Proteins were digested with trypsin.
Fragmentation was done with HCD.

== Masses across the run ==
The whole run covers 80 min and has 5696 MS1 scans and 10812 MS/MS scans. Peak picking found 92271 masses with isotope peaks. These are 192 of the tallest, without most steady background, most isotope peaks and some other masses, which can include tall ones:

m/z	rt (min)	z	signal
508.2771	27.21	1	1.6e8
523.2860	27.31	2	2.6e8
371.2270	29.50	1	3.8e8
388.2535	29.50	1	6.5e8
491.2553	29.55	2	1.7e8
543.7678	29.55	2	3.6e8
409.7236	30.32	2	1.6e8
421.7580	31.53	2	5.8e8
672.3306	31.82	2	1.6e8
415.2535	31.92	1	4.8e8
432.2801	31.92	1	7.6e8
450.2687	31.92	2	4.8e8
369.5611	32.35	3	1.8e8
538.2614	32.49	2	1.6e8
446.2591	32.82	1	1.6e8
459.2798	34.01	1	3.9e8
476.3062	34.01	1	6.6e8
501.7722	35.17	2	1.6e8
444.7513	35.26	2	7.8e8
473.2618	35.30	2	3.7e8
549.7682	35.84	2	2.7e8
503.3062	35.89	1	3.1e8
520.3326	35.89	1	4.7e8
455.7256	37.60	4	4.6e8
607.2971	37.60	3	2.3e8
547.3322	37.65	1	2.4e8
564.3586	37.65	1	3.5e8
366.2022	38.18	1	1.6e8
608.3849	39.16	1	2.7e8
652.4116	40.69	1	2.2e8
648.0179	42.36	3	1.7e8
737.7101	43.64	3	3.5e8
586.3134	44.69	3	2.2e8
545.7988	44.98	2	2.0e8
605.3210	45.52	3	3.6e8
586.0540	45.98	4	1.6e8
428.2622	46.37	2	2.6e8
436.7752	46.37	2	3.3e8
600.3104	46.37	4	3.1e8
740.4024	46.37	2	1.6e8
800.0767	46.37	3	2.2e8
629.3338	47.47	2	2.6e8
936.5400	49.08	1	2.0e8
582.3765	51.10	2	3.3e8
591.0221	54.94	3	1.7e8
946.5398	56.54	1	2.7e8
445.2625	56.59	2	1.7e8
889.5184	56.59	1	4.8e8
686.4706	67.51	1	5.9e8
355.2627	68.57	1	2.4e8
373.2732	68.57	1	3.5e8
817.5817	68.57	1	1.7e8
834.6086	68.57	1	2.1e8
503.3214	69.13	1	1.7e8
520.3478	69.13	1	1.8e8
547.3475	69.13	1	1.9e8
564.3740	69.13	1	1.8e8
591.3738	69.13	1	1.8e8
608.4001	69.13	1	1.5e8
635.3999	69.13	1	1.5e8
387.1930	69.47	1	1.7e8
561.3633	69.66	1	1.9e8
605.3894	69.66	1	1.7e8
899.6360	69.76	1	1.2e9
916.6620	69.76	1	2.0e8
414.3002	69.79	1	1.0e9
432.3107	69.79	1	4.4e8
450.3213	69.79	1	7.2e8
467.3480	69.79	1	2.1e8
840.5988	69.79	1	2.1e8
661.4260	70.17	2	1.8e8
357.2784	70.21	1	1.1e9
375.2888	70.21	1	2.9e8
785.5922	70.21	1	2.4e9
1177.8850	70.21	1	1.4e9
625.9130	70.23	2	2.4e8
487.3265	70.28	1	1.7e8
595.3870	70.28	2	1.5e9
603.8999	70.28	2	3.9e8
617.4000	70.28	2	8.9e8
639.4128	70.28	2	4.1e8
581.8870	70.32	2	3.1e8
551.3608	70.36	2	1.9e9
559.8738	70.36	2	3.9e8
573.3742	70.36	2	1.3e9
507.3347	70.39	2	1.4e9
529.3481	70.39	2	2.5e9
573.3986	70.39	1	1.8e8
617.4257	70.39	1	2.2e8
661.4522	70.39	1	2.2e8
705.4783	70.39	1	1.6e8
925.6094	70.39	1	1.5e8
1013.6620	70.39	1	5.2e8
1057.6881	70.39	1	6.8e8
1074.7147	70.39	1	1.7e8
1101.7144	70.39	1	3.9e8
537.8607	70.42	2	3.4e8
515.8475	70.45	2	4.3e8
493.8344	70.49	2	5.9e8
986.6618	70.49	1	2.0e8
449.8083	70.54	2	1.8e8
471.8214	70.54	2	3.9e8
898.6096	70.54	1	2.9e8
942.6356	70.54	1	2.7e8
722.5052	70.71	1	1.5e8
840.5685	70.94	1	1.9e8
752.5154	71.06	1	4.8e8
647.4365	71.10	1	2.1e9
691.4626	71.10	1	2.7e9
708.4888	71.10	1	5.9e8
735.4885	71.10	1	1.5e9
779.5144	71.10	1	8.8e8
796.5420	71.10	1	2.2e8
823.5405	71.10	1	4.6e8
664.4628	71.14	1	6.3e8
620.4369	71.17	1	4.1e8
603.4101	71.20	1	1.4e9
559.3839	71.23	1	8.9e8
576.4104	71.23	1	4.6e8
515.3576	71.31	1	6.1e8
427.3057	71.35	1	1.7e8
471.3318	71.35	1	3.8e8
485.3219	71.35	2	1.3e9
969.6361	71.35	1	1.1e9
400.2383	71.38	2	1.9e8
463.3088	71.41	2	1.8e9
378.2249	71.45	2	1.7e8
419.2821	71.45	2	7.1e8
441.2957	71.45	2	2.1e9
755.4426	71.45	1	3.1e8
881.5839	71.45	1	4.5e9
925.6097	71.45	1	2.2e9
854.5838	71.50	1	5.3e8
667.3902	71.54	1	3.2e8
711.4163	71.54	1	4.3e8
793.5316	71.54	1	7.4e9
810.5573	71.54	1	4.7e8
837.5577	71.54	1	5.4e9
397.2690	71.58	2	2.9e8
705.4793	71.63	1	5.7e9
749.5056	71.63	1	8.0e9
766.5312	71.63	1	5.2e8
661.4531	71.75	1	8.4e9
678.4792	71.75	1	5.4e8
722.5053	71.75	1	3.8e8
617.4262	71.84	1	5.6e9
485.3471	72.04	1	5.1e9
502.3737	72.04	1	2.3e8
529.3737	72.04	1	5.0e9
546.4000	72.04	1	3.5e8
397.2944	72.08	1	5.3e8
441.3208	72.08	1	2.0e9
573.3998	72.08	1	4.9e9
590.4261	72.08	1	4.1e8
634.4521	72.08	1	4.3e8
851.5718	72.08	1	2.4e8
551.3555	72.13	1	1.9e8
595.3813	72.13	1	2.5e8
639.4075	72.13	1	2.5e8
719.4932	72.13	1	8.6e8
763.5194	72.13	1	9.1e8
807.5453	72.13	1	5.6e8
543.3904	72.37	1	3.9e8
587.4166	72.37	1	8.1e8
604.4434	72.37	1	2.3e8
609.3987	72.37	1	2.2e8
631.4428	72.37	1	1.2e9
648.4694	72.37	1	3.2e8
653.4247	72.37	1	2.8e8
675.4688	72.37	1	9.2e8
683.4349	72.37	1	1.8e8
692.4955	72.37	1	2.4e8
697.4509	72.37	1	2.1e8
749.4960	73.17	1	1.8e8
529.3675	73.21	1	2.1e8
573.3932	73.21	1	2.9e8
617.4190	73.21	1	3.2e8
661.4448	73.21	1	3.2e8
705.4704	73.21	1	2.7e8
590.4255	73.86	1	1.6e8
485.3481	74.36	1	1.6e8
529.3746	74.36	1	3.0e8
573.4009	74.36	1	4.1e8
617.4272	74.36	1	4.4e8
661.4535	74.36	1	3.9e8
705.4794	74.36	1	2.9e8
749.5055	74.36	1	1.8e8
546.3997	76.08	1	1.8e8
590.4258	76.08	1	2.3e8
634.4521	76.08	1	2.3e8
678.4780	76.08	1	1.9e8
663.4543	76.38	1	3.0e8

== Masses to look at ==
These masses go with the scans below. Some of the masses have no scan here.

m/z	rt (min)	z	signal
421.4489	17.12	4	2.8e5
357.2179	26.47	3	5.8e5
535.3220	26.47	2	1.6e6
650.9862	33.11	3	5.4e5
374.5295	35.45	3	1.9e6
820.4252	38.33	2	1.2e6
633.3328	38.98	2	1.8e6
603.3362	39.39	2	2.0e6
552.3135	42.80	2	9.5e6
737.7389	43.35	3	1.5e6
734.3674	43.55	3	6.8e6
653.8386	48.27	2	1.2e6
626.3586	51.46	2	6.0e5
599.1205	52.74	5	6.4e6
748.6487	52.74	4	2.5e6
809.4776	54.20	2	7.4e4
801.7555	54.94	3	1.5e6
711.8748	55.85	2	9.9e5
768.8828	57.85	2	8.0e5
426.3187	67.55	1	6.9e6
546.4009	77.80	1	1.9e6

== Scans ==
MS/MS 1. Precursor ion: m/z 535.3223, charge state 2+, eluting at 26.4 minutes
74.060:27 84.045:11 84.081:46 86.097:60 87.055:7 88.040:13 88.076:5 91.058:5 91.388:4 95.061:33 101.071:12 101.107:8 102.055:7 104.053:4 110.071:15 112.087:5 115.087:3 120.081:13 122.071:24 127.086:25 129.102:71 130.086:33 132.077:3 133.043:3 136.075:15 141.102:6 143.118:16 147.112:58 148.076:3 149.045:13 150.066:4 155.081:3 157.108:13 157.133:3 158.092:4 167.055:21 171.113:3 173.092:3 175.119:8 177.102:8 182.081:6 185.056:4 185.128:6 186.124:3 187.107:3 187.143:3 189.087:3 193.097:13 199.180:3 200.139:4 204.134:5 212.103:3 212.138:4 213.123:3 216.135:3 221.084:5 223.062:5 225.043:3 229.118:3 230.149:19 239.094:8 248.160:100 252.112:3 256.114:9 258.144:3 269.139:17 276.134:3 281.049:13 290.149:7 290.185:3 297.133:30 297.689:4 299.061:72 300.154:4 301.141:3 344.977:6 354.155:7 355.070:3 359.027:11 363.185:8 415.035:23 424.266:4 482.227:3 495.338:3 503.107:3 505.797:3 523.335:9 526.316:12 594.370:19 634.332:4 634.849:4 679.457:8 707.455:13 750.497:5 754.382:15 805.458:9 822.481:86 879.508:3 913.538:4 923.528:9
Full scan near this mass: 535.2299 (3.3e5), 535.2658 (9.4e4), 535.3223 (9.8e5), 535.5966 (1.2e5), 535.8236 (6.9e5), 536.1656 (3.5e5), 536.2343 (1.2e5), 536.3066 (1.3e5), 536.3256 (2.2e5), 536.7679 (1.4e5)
Fragment annotation:
147.11 y1
248.16 y2
363.19 y3
913.54 y9
424.27 b4
523.34 b5
594.37 b6
297.69 b6++
707.46 b7
822.48 b8
923.53 b9
129.10 y1-H2O
130.09 y1-NH3
230.15 y2-H2O
805.46 b8-NH3
495.34 a5
679.46 a7
526.32 precursor-H2O++
300.15 internal ALD
74.06 imm. T
84.08 imm. K-NH3
86.10 imm. L/I
88.04 imm. D
101.11 imm. K
112.09 imm. R-NH3
Peptide call: RPVAVALDTK [near certain, 99%]

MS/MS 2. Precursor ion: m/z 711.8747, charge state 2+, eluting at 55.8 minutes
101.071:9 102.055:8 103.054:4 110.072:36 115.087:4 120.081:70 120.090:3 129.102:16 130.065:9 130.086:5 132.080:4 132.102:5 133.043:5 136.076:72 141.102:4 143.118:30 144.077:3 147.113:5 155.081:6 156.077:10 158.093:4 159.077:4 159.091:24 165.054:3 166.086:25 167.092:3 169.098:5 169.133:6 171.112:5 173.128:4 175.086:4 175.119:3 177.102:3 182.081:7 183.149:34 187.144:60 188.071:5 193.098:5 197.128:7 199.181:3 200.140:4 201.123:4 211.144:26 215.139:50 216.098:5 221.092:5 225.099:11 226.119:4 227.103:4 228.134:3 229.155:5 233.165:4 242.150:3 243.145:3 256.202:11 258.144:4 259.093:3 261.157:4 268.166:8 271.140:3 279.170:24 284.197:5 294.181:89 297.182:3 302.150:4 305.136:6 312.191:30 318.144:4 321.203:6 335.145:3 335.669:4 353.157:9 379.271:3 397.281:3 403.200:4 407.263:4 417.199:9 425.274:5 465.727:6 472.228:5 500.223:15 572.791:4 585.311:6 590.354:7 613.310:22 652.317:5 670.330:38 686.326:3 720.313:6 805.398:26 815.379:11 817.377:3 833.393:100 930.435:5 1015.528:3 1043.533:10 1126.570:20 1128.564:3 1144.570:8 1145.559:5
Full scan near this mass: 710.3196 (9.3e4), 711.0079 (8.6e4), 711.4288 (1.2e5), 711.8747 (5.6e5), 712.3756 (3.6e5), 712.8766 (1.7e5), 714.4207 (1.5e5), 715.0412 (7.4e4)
Fragment annotation:
166.09 y1
279.17 y2
590.35 y5
225.10 b2
353.16 b3
500.22 b4
613.31 b5
670.33 b6
335.67 b6++
833.39 b7
417.20 b7++
465.73 b8++
1043.53 b9
1144.57 b10
572.79 b10++
261.16 y2-H2O
335.15 b3-H2O
652.32 b6-H2O
815.38 b7-H2O
1126.57 b10-H2O
472.23 a4
585.31 a5
805.40 a7
143.12 internal IG-CO
171.11 internal IG
183.15 internal PI-CO
187.14 internal IT-CO
193.10 internal GY-CO
197.13 internal IT-H2O
211.14 internal PI
215.14 internal IT
216.10 internal SQ
221.09 internal GY
294.18 internal PIT-H2O
312.19 internal PIT
318.14 internal GYP
425.27 internal PITL
101.07 imm. Q
110.07 imm. H
120.08 imm. F
136.08 imm. Y
Peptide call: HSQFIGYPITLF [near certain, 99%]

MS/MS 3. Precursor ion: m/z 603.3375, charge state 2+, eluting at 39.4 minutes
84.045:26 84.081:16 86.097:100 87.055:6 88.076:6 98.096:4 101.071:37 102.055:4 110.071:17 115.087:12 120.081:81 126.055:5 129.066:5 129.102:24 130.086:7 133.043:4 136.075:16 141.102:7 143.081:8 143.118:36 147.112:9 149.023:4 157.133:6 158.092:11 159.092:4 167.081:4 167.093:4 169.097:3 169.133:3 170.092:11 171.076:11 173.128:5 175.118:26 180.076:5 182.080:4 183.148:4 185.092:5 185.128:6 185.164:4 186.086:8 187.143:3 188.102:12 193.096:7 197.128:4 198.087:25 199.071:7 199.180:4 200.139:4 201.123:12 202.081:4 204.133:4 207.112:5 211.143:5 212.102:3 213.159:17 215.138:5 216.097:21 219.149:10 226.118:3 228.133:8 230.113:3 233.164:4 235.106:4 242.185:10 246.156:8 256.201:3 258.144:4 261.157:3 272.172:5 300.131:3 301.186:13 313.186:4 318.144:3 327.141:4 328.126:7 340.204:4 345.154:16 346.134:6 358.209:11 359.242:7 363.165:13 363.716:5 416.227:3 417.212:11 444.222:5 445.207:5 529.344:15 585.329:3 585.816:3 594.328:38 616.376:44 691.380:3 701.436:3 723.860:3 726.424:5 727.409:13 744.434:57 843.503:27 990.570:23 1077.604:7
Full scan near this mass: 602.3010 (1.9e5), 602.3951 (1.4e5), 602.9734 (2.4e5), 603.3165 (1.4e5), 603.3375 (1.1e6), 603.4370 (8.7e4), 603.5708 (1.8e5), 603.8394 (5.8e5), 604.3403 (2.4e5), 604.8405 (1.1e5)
Fragment annotation:
175.12 y1
246.16 y2
359.24 y3
529.34 y5
616.38 y6
744.43 y7
843.50 y8
990.57 y9
1077.60 y10
216.10 b2
363.17 b3
158.09 y1-NH3
726.42 y7-H2O
727.41 y7-NH3
363.72 y7-H2O++
198.09 b2-H2O
199.07 b2-NH3
345.15 b3-H2O
444.22 b4-H2O
445.21 b4-NH3
101.07 a1
188.10 a2
594.33 precursor-H2O++
157.13 internal LA-CO
185.13 internal LA
200.14 internal VQ-CO
207.11 internal SF-CO
228.13 internal VQ
235.11 internal SF
258.14 internal SGL
84.05 imm. Q-NH3
86.10 imm. L/I
120.08 imm. F
Peptide call: QSFVQSGLLAR [near certain, 99%]

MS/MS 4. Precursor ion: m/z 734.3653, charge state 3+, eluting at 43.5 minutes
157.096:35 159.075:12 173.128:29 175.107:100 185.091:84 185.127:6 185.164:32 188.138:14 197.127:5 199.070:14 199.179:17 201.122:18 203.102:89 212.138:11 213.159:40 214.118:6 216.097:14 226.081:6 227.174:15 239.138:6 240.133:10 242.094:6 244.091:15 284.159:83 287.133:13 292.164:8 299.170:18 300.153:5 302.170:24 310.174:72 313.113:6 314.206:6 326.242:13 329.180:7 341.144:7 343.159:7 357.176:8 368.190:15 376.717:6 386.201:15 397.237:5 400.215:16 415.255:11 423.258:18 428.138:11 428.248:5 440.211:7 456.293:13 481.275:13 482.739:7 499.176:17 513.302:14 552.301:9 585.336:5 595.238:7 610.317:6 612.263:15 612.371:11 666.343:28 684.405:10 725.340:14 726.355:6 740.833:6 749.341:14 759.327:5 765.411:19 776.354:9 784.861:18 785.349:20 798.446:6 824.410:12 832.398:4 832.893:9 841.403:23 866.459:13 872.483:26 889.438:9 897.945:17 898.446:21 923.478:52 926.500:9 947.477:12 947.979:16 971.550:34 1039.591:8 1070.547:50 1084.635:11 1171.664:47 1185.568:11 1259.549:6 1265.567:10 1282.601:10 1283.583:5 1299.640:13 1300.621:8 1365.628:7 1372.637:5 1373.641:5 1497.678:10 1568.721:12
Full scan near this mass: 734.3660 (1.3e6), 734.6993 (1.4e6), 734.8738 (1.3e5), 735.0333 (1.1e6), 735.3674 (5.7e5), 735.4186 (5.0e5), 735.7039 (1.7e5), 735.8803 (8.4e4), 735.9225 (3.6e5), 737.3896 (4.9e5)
Fragment annotation: none
Peptide call: unassigned

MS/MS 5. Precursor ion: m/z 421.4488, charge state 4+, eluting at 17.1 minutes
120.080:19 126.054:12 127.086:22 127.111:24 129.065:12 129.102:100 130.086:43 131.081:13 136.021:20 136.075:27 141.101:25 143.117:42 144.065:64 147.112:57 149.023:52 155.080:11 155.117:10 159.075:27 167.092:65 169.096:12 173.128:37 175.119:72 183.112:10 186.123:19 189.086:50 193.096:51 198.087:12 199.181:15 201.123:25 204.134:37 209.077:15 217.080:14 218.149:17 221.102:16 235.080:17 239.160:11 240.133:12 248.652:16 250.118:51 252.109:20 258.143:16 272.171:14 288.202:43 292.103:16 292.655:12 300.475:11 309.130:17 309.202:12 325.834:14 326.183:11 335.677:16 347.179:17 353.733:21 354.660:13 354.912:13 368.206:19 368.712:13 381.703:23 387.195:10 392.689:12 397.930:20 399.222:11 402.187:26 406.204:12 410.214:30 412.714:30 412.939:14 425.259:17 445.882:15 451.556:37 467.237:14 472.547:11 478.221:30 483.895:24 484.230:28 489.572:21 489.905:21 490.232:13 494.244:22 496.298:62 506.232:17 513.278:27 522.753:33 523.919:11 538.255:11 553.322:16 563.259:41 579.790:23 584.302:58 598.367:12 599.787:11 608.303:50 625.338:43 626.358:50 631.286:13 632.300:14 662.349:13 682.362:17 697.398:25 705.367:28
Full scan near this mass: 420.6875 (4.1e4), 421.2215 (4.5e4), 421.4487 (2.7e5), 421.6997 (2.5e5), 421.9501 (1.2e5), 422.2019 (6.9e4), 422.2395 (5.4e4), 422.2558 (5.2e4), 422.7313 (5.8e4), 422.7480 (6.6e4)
Fragment annotation:
175.12 y1
288.20 y2
425.26 y3
496.30 y4
248.65 y4++
625.34 y5
410.21 y6++
467.24 y7++
579.79 y9++
608.30 y10++
451.56 y11+++
489.57 y12+++
392.69 y13++++
217.08 b2
522.75 y8-NH3++
599.79 y10-NH3++
189.09 a2
309.13 internal NHG
489.91 y12+++ isotope
Peptide call: DTNHGPQNH[+57.0215]EAHLR [toss-up, 60%]; DTNHGPQNHE[+57.0215]AHLR [long shot, 10%]; none of these [long shot, 30%]
Same sequence; the site is what is uncertain.

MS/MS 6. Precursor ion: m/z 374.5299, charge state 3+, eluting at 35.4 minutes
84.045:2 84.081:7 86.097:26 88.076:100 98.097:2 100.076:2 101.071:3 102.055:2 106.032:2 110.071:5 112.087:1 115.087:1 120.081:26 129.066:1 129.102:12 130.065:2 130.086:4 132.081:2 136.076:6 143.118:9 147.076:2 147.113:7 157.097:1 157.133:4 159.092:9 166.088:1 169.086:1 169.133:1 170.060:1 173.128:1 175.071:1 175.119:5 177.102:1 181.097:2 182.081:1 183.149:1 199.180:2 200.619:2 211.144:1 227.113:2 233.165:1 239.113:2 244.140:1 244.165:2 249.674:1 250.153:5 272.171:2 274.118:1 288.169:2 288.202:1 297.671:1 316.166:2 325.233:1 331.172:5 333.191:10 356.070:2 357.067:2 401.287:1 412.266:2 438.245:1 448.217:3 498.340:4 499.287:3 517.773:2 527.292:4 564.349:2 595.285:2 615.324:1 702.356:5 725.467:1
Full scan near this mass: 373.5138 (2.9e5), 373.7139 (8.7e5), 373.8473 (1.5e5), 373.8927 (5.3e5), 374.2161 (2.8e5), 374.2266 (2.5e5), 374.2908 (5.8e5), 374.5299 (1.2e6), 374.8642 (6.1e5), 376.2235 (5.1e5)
Fragment annotation:
147.11 y1
333.19 y2
448.22 y3
595.29 y4
517.77 y8++
175.07 b2
331.17 b3
166.09 b3++
527.29 b5
129.10 y1-H2O
130.09 y1-NH3
316.17 y2-NH3
147.08 a2
84.08 imm. K-NH3
112.09 imm. R-NH3
120.08 imm. F
159.09 imm. W
Peptide call: SSRPVFDWK [near certain, 99%]

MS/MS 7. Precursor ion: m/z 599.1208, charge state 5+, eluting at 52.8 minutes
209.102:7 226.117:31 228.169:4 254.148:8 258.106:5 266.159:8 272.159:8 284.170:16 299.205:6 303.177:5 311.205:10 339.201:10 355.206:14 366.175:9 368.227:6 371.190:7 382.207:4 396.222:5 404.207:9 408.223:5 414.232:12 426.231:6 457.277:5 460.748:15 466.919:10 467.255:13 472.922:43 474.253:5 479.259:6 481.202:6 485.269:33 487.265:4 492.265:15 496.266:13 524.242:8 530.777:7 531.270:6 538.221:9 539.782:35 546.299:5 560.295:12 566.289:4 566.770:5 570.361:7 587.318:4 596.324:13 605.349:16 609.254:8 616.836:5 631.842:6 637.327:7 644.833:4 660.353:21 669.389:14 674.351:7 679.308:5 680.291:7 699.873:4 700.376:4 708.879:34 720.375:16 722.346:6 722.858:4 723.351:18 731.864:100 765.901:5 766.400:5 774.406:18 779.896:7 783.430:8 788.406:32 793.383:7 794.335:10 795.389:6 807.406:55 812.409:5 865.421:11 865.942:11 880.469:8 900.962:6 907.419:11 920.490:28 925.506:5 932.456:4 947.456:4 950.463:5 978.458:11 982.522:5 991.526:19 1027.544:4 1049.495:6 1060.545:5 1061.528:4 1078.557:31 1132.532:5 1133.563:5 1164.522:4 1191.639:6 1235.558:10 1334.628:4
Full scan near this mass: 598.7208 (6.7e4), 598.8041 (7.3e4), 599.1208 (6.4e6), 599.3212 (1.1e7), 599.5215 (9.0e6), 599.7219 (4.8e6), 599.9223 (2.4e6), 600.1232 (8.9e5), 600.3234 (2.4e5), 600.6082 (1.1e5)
Fragment annotation:
284.17 y2
355.21 y3
492.27 y4
605.35 y5
303.18 y5++
720.38 y6
807.41 y7
404.21 y7++
920.49 y8
460.75 y8++
991.53 y9
496.27 y9++
1078.56 y10
539.78 y10++
1191.64 y11
596.32 y11++
631.84 y12++
660.35 y13++
708.88 y14++
472.92 y14+++
228.17 b2
299.21 b3
414.23 b4
485.27 b5
669.39 b7
783.43 b8
925.51 b10
982.52 b11
560.30 b12++
616.84 b13++
674.35 b14++
731.86 b15++
788.41 b16++
900.96 b19++
266.16 y2-H2O
474.25 y4-H2O
487.27 y9-H2O++
1060.55 y10-H2O
1061.53 y10-NH3
530.78 y10-H2O++
531.27 y10-NH3++
587.32 y11-H2O++
699.87 y14-H2O++
396.22 b4-H2O
467.26 b5-H2O
766.40 b8-NH3
722.86 b15-H2O++
723.35 b15-NH3++
779.90 b16-NH3++
457.28 a5
209.10 internal HA
226.12 internal PGA
254.15 internal ALS-H2O
258.11 internal ADA
272.16 internal ALS
339.20 internal LPGA
366.18 internal HLD
371.19 internal ADAL
426.23 internal PGALS
481.20 internal HLDD
700.38 y14-H2O++ isotope
Peptide call: KVADALANAAGHLDDLPGALSALSDLHAHK [near certain, 99%]

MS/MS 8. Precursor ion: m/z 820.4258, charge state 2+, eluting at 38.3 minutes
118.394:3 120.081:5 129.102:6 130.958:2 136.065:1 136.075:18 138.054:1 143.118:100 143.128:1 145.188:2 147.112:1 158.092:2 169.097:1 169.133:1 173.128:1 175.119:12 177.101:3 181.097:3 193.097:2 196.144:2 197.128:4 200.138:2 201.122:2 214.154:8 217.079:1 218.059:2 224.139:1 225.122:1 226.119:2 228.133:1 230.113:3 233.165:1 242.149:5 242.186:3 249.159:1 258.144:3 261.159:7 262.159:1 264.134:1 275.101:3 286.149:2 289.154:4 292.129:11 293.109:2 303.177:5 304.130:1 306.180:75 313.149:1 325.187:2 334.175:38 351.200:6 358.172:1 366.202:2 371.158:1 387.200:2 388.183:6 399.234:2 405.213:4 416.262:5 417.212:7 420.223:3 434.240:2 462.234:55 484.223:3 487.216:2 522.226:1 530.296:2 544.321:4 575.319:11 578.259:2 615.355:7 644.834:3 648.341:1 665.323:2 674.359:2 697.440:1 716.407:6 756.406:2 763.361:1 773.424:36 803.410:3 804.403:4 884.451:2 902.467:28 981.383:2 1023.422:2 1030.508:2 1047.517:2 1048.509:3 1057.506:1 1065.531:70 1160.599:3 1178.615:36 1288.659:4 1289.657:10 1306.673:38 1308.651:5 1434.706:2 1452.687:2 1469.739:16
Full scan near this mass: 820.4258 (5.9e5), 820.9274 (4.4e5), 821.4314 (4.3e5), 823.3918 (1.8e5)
Fragment annotation:
175.12 y1
303.18 y2
416.26 y3
544.32 y4
615.36 y5
716.41 y6
773.42 y7
902.47 y8
1065.53 y9
1178.62 y10
1306.67 y11
1469.74 y12
334.18 b2
462.23 b3
575.32 b4
158.09 y1-NH3
286.15 y2-NH3
399.23 y3-NH3
756.41 y7-NH3
884.45 y8-H2O
1047.52 y9-H2O
1048.51 y9-NH3
1160.60 y10-H2O
1288.66 y11-H2O
1289.66 y11-NH3
644.83 y11-H2O++
143.12 a1
306.18 a2
434.24 a3
214.15 internal QI-CO
230.11 internal GTA
242.15 internal QI
264.13 internal YQ-CO
292.13 internal YQ
358.17 internal GTAQ
405.21 internal YQI
136.08 imm. Y
Peptide call: [+57.0215]-IYQIYEGTAQIQR [very likely, 85%]; none of these [long shot, 15%]

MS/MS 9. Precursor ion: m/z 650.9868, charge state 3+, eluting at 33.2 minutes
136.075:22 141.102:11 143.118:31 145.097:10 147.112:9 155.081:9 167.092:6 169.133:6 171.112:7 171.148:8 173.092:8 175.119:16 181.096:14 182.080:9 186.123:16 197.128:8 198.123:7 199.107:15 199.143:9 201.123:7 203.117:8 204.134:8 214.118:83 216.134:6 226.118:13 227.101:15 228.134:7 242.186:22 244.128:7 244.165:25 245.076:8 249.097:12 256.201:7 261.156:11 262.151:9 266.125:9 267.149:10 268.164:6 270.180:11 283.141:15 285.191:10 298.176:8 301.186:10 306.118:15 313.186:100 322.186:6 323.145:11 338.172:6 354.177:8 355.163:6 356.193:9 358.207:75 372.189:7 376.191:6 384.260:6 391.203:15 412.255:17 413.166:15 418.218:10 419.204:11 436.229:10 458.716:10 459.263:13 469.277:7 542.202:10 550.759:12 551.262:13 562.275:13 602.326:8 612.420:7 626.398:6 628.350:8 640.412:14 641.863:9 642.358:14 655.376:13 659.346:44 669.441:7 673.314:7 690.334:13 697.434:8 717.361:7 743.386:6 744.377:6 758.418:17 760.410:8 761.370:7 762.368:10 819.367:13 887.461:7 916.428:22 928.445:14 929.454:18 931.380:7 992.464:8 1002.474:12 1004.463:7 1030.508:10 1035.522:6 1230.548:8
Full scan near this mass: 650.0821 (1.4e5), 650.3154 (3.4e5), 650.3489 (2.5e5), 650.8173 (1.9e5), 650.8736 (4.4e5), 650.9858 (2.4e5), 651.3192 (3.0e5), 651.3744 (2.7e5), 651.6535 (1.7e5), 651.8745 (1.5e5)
Fragment annotation:
175.12 y1
262.15 y2
376.19 y3
562.28 y4
690.33 y5
819.37 y6
916.43 y7
458.72 y7++
1230.55 y10
173.09 b2
372.19 b4
1035.52 b10
673.31 y5-NH3
155.08 b2-H2O
283.14 b3-H2O
354.18 b4-H2O
355.16 b4-NH3
760.41 b8-H2O
145.10 a2
Peptide call: ATQAIHVGQEPEQWNSR [very likely, 90%]

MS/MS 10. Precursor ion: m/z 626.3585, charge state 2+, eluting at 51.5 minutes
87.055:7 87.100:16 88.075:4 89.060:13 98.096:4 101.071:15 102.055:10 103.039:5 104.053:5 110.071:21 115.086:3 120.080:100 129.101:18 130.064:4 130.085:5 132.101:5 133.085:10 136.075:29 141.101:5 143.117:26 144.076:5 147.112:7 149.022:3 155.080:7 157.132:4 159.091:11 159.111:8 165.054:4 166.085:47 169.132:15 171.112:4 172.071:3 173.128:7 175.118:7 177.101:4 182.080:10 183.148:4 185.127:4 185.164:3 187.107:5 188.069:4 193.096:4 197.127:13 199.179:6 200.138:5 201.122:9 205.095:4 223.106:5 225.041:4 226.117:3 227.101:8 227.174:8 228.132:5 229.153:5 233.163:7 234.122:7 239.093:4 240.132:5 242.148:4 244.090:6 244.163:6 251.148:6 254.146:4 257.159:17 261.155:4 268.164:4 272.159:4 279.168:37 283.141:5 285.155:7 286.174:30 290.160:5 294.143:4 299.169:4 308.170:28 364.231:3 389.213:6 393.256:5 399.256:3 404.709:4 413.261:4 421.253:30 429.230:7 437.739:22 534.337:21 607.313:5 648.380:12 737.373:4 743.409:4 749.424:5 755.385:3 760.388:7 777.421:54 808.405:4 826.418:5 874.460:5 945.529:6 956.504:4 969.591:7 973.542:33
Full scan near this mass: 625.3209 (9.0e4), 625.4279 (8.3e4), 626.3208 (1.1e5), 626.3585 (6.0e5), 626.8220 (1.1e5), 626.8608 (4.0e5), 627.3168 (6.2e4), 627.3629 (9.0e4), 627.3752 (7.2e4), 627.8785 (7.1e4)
Fragment annotation:
166.09 y1
279.17 y2
171.11 b2
308.17 b3
421.25 b4
534.34 b5
648.38 b6
777.42 b7
389.21 b7++
437.74 b8++
973.54 b9
290.16 b3-H2O
760.39 b7-NH3
429.23 b8-NH3++
143.12 a2
393.26 a4
749.42 a7
169.13 internal PV-CO
197.13 internal PV
199.18 internal LI-CO
200.14 internal IN-CO
227.10 internal EP
227.17 internal LI
228.13 internal IN
244.09 internal NE
251.15 internal IH
364.23 internal IHL
87.06 imm. N
102.06 imm. E
110.07 imm. H
120.08 imm. F
Peptide call: GIHLINEPVIF [near certain, 99%]

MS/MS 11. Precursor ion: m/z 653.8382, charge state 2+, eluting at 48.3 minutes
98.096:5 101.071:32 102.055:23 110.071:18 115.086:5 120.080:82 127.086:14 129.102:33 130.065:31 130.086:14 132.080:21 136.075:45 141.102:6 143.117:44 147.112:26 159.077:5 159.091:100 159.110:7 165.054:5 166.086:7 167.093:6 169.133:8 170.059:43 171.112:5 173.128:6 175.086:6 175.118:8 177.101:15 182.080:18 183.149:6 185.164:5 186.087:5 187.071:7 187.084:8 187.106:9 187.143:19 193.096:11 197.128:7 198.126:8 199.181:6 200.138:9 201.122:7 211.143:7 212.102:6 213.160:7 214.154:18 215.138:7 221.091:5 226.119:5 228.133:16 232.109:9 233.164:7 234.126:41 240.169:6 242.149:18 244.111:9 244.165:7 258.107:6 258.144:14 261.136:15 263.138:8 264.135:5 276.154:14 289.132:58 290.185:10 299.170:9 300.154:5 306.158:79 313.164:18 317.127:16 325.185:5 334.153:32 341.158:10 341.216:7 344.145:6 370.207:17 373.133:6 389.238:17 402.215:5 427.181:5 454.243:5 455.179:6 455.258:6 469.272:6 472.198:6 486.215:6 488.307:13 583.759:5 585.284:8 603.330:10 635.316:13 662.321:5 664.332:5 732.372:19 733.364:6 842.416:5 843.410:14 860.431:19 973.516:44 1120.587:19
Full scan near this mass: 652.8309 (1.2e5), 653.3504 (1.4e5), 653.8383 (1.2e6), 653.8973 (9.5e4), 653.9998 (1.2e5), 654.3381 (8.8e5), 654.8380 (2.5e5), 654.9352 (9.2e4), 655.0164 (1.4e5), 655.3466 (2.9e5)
Fragment annotation:
147.11 y1
276.15 y2
389.24 y3
488.31 y4
603.33 y5
732.37 y6
860.43 y7
973.52 y8
1120.59 y9
334.15 b2
129.10 y1-H2O
130.09 y1-NH3
258.14 y2-H2O
842.42 y7-H2O
843.41 y7-NH3
306.16 a2
344.15 internal EDV
373.13 internal QED
472.20 internal QEDV
486.22 internal LQED
101.07 imm. Q
102.06 imm. E
120.08 imm. F
159.09 imm. W
Peptide call: WFLQEDVLEK [near certain, 99%]

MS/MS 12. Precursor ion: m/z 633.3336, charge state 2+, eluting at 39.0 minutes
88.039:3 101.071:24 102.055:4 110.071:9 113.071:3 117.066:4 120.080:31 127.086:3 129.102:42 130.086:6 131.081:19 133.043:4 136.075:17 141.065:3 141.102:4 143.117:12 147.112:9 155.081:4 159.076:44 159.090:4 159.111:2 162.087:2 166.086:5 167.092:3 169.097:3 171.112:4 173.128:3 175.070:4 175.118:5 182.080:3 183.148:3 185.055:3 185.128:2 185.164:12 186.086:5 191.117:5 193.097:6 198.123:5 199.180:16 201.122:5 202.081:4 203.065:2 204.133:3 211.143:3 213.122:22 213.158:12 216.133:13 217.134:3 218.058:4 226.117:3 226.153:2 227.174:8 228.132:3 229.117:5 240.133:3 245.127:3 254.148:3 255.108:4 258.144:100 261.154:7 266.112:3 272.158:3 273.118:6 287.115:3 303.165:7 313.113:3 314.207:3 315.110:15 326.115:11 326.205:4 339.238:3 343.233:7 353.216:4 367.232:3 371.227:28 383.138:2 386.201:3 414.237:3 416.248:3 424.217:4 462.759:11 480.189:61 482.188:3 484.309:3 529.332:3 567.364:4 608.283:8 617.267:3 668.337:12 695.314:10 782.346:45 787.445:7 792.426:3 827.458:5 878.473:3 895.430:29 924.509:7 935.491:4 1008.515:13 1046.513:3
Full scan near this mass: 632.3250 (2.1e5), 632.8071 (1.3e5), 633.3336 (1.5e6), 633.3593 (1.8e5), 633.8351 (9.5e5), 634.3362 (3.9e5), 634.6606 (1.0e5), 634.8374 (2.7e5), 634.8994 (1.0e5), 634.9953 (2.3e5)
Fragment annotation:
166.09 y1
326.12 y2
383.14 y3
480.19 y4
608.28 y5
695.31 y6
782.35 y7
895.43 y8
1008.52 y9
159.08 b2
258.14 b3
371.23 b4
484.31 b5
141.07 b2-H2O
240.13 b3-H2O
353.22 b4-H2O
131.08 a2
343.23 a4
127.09 internal PG-CO
143.12 internal AV-CO
155.08 internal PG
171.11 internal AV
173.13 internal IS-CO
175.07 internal SS
185.16 internal VL-CO
198.12 internal SK-H2O
199.18 internal LI-CO
201.12 internal IS
213.16 internal VL
216.13 internal SK
218.06 internal GC[+57.0215]
226.15 internal KP
227.17 internal LI
303.17 internal SSK
314.21 internal LIS
315.11 internal PGC[+57.0215]
416.25 internal ISSK
120.08 imm. F
133.04 imm. C(cam)
Peptide call: SAVLISSKPGC[+57.0215]F [near certain, 99%]

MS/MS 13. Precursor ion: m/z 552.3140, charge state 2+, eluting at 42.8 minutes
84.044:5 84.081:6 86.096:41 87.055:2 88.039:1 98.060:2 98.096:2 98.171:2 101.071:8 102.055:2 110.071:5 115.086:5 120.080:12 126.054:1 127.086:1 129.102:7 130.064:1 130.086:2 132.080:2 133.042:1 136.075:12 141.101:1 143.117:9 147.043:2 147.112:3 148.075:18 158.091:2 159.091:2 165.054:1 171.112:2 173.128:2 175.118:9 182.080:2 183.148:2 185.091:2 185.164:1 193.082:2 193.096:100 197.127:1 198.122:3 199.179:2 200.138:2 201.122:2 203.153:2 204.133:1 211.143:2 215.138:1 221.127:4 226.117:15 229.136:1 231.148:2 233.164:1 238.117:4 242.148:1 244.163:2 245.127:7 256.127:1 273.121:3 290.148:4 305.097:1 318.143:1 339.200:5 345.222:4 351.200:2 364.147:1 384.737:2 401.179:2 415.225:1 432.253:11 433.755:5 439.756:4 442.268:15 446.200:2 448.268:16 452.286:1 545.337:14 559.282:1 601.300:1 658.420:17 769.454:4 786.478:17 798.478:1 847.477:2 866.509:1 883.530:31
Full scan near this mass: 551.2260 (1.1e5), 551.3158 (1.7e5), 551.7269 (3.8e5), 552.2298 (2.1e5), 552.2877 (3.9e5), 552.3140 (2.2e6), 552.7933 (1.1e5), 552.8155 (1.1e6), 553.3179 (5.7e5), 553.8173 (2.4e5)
Fragment annotation:
175.12 y1
345.22 y3
432.25 y4
545.34 y5
658.42 y6
786.48 y7
883.53 y8
442.27 y8++
318.14 b2
446.20 b3
559.28 b4
158.09 y1-NH3
415.23 y4-NH3
769.45 y7-NH3
384.74 y7-H2O++
866.51 y8-NH3
433.76 y8-NH3++
193.10 a1
290.15 a2
143.12 internal GI-CO
171.11 internal GI
173.13 internal LS-CO
198.12 internal PQ-CO
201.12 internal LS
226.12 internal PQ
242.15 internal QL
339.20 internal PQL
452.29 internal PQLL
84.04 imm. Q-NH3
86.10 imm. L/I
101.07 imm. Q
136.08 imm. Y
Peptide call: [+57.0215]-YPQLLSGIR [very likely, 85%]; none of these [long shot, 15%]

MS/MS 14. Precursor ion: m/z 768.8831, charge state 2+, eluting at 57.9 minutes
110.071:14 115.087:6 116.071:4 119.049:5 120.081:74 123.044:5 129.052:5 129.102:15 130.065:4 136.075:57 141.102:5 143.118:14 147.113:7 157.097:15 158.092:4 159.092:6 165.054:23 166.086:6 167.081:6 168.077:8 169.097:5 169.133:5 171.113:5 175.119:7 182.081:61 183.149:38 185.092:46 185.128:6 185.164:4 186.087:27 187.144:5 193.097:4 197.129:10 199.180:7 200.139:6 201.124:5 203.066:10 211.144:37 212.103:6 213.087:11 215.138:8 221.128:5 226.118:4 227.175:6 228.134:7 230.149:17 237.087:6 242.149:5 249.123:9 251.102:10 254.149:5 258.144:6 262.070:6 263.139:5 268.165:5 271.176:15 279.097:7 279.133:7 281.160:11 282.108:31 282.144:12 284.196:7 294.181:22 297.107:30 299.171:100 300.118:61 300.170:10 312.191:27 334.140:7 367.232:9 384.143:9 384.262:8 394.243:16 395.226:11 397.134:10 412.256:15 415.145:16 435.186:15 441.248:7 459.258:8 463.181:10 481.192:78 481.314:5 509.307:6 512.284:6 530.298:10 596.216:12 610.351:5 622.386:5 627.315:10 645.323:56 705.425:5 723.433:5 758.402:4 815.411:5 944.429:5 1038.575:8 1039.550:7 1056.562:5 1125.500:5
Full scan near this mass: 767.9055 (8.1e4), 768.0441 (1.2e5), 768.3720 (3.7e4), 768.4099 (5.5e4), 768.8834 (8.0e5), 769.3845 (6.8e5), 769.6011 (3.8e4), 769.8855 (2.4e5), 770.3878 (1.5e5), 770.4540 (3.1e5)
Fragment annotation:
182.08 y1
297.11 y2
384.14 y3
481.19 y4
596.22 y5
1125.50 y10
186.09 b2
299.17 b3
412.26 b4
509.31 b5
622.39 b6
723.43 b7
1056.56 b10
279.10 y2-H2O
463.18 y4-H2O
168.08 b2-H2O
281.16 b3-H2O
282.14 b3-NH3
394.24 b4-H2O
395.23 b4-NH3
705.43 b7-H2O
1038.58 b10-H2O
1039.55 b10-NH3
158.09 a2
271.18 a3
384.26 a4
481.31 a5
143.12 internal GL-CO
157.10 internal PS-CO
167.08 internal PS-H2O
171.11 internal GL
183.15 internal LP-CO
185.09 internal PS
187.14 internal LT-CO
197.13 internal LT-H2O
199.18 internal LL-CO
203.07 internal SD
211.14 internal LP
213.09 internal DP
215.14 internal LT
221.13 internal TF-CO
227.18 internal LL
249.12 internal TF
282.11 internal DPS-H2O
284.20 internal GLL
294.18 internal PLT-H2O
300.12 internal DPS
312.19 internal PLT
334.14 internal FAD
415.15 internal DPSD
435.19 internal TFAD
459.26 internal PLTF
530.30 internal PLTFA
645.32 internal PLTFAD
120.08 imm. F
136.08 imm. Y
Peptide call: QGLLPLTFADPSDY [near certain, 99%]

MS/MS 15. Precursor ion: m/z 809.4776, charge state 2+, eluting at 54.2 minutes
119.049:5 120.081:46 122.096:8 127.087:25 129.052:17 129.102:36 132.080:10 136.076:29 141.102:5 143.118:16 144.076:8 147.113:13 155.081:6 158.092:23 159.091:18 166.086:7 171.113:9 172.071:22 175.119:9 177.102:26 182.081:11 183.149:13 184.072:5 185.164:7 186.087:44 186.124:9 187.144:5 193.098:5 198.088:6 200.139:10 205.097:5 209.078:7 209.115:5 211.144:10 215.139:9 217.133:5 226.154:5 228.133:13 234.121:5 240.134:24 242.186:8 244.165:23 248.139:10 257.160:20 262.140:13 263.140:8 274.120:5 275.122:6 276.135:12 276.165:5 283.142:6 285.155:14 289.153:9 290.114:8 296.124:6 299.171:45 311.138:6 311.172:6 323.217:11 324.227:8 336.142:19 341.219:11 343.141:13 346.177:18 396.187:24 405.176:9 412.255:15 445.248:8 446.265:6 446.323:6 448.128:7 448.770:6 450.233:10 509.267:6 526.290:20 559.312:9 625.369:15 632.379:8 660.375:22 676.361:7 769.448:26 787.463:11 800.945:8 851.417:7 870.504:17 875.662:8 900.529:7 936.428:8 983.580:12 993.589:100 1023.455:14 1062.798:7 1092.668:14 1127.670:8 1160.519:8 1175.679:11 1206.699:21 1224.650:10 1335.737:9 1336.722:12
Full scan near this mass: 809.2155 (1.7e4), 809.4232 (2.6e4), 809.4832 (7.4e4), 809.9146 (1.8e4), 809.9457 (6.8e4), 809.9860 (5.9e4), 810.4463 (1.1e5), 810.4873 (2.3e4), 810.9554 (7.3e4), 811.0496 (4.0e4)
Fragment annotation:
175.12 y1
448.77 y8++
993.59 y9
1092.67 y10
1206.70 y11
186.09 b2
299.17 b3
412.26 b4
625.37 b6
509.27 b5-NH3
158.09 a2
311.17 internal NVP
341.22 internal LIN
120.08 imm. F
Peptide call: [+57.0215]-GALINVPPPFLGLPR [likely, 70%]; none of these [long shot, 30%]

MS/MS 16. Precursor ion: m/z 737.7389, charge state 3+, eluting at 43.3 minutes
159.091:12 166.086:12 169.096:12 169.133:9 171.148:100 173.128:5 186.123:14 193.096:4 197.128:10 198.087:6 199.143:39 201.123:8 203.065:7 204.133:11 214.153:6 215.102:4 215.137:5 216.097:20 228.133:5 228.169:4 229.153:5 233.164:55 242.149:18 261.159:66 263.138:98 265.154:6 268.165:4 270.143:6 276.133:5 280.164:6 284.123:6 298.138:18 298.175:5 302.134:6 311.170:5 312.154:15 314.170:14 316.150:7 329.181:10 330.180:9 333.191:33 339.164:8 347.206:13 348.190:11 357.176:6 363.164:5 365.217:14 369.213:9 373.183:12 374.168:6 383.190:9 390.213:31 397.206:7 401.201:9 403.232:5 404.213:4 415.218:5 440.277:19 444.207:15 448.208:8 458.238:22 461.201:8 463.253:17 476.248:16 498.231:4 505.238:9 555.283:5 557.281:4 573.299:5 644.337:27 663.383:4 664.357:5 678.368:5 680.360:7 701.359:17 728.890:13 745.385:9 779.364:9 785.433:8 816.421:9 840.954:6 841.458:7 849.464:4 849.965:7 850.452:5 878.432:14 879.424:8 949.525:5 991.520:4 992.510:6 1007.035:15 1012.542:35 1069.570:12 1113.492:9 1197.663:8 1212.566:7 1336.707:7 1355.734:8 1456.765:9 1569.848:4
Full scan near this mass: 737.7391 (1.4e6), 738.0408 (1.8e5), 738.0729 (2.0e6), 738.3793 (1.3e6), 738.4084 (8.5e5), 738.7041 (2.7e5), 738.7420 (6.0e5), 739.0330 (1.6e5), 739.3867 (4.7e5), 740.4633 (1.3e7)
Fragment annotation:
333.19 y2
644.34 y5
745.39 y6
816.42 y7
1012.54 y9
1197.66 y10
1355.73 y12
678.37 y12++
1456.77 y13
728.89 y13++
1569.85 y14
785.43 y14++
849.46 y15++
949.53 y17++
1007.04 y18++
199.14 b2
314.17 b3
401.20 b4
216.10 y3-NH3++
840.95 y15-NH3++
383.19 b4-H2O
171.15 a2
268.17 internal PVA
270.14 internal ATP
280.16 internal TPV-H2O
284.12 internal VDS-H2O
298.14 internal DSL-H2O
298.18 internal TPV
302.13 internal VDS
311.17 internal SLQ-H2O
312.15 internal PVD
316.15 internal DSL
329.18 internal SLQ
369.21 internal PVAT
415.22 internal VDSL
444.21 internal DSLQ
498.23 internal PVDW
159.09 imm. W
841.46 y15-NH3++ isotope
849.97 y15++ isotope
Peptide call: VVDSLQLTGTK[+57.0215]PVATPVDWK [toss-up, 50%]; VVDSLQLTGTKPVATPVDWK[+57.0215] [long shot, 20%]; none of these [long shot, 30%]
Same sequence; the site is what is uncertain.

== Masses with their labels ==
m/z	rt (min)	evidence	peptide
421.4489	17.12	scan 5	DTNHGPQNH[+57.0215]EAHLR (uncertain)
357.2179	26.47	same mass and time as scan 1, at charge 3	RPVAVALDTK
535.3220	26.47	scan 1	RPVAVALDTK
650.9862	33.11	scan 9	ATQAIHVGQEPEQWNSR
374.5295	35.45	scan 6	SSRPVFDWK
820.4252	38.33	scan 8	[+57.0215]-IYQIYEGTAQIQR
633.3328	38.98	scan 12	SAVLISSKPGC[+57.0215]F
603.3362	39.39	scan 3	QSFVQSGLLAR
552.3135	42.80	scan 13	[+57.0215]-YPQLLSGIR
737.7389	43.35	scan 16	VVDSLQLTGTK[+57.0215]PVATPVDWK (only a guess)
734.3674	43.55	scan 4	no label
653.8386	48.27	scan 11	WFLQEDVLEK
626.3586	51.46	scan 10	GIHLINEPVIF
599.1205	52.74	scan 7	KVADALANAAGHLDDLPGALSALSDLHAHK
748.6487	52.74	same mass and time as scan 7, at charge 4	KVADALANAAGHLDDLPGALSALSDLHAHK
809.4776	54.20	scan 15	[+57.0215]-GALINVPPPFLGLPR (uncertain)
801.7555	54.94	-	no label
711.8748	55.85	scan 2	HSQFIGYPITLF
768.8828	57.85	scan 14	QGLLPLTFADPSDY
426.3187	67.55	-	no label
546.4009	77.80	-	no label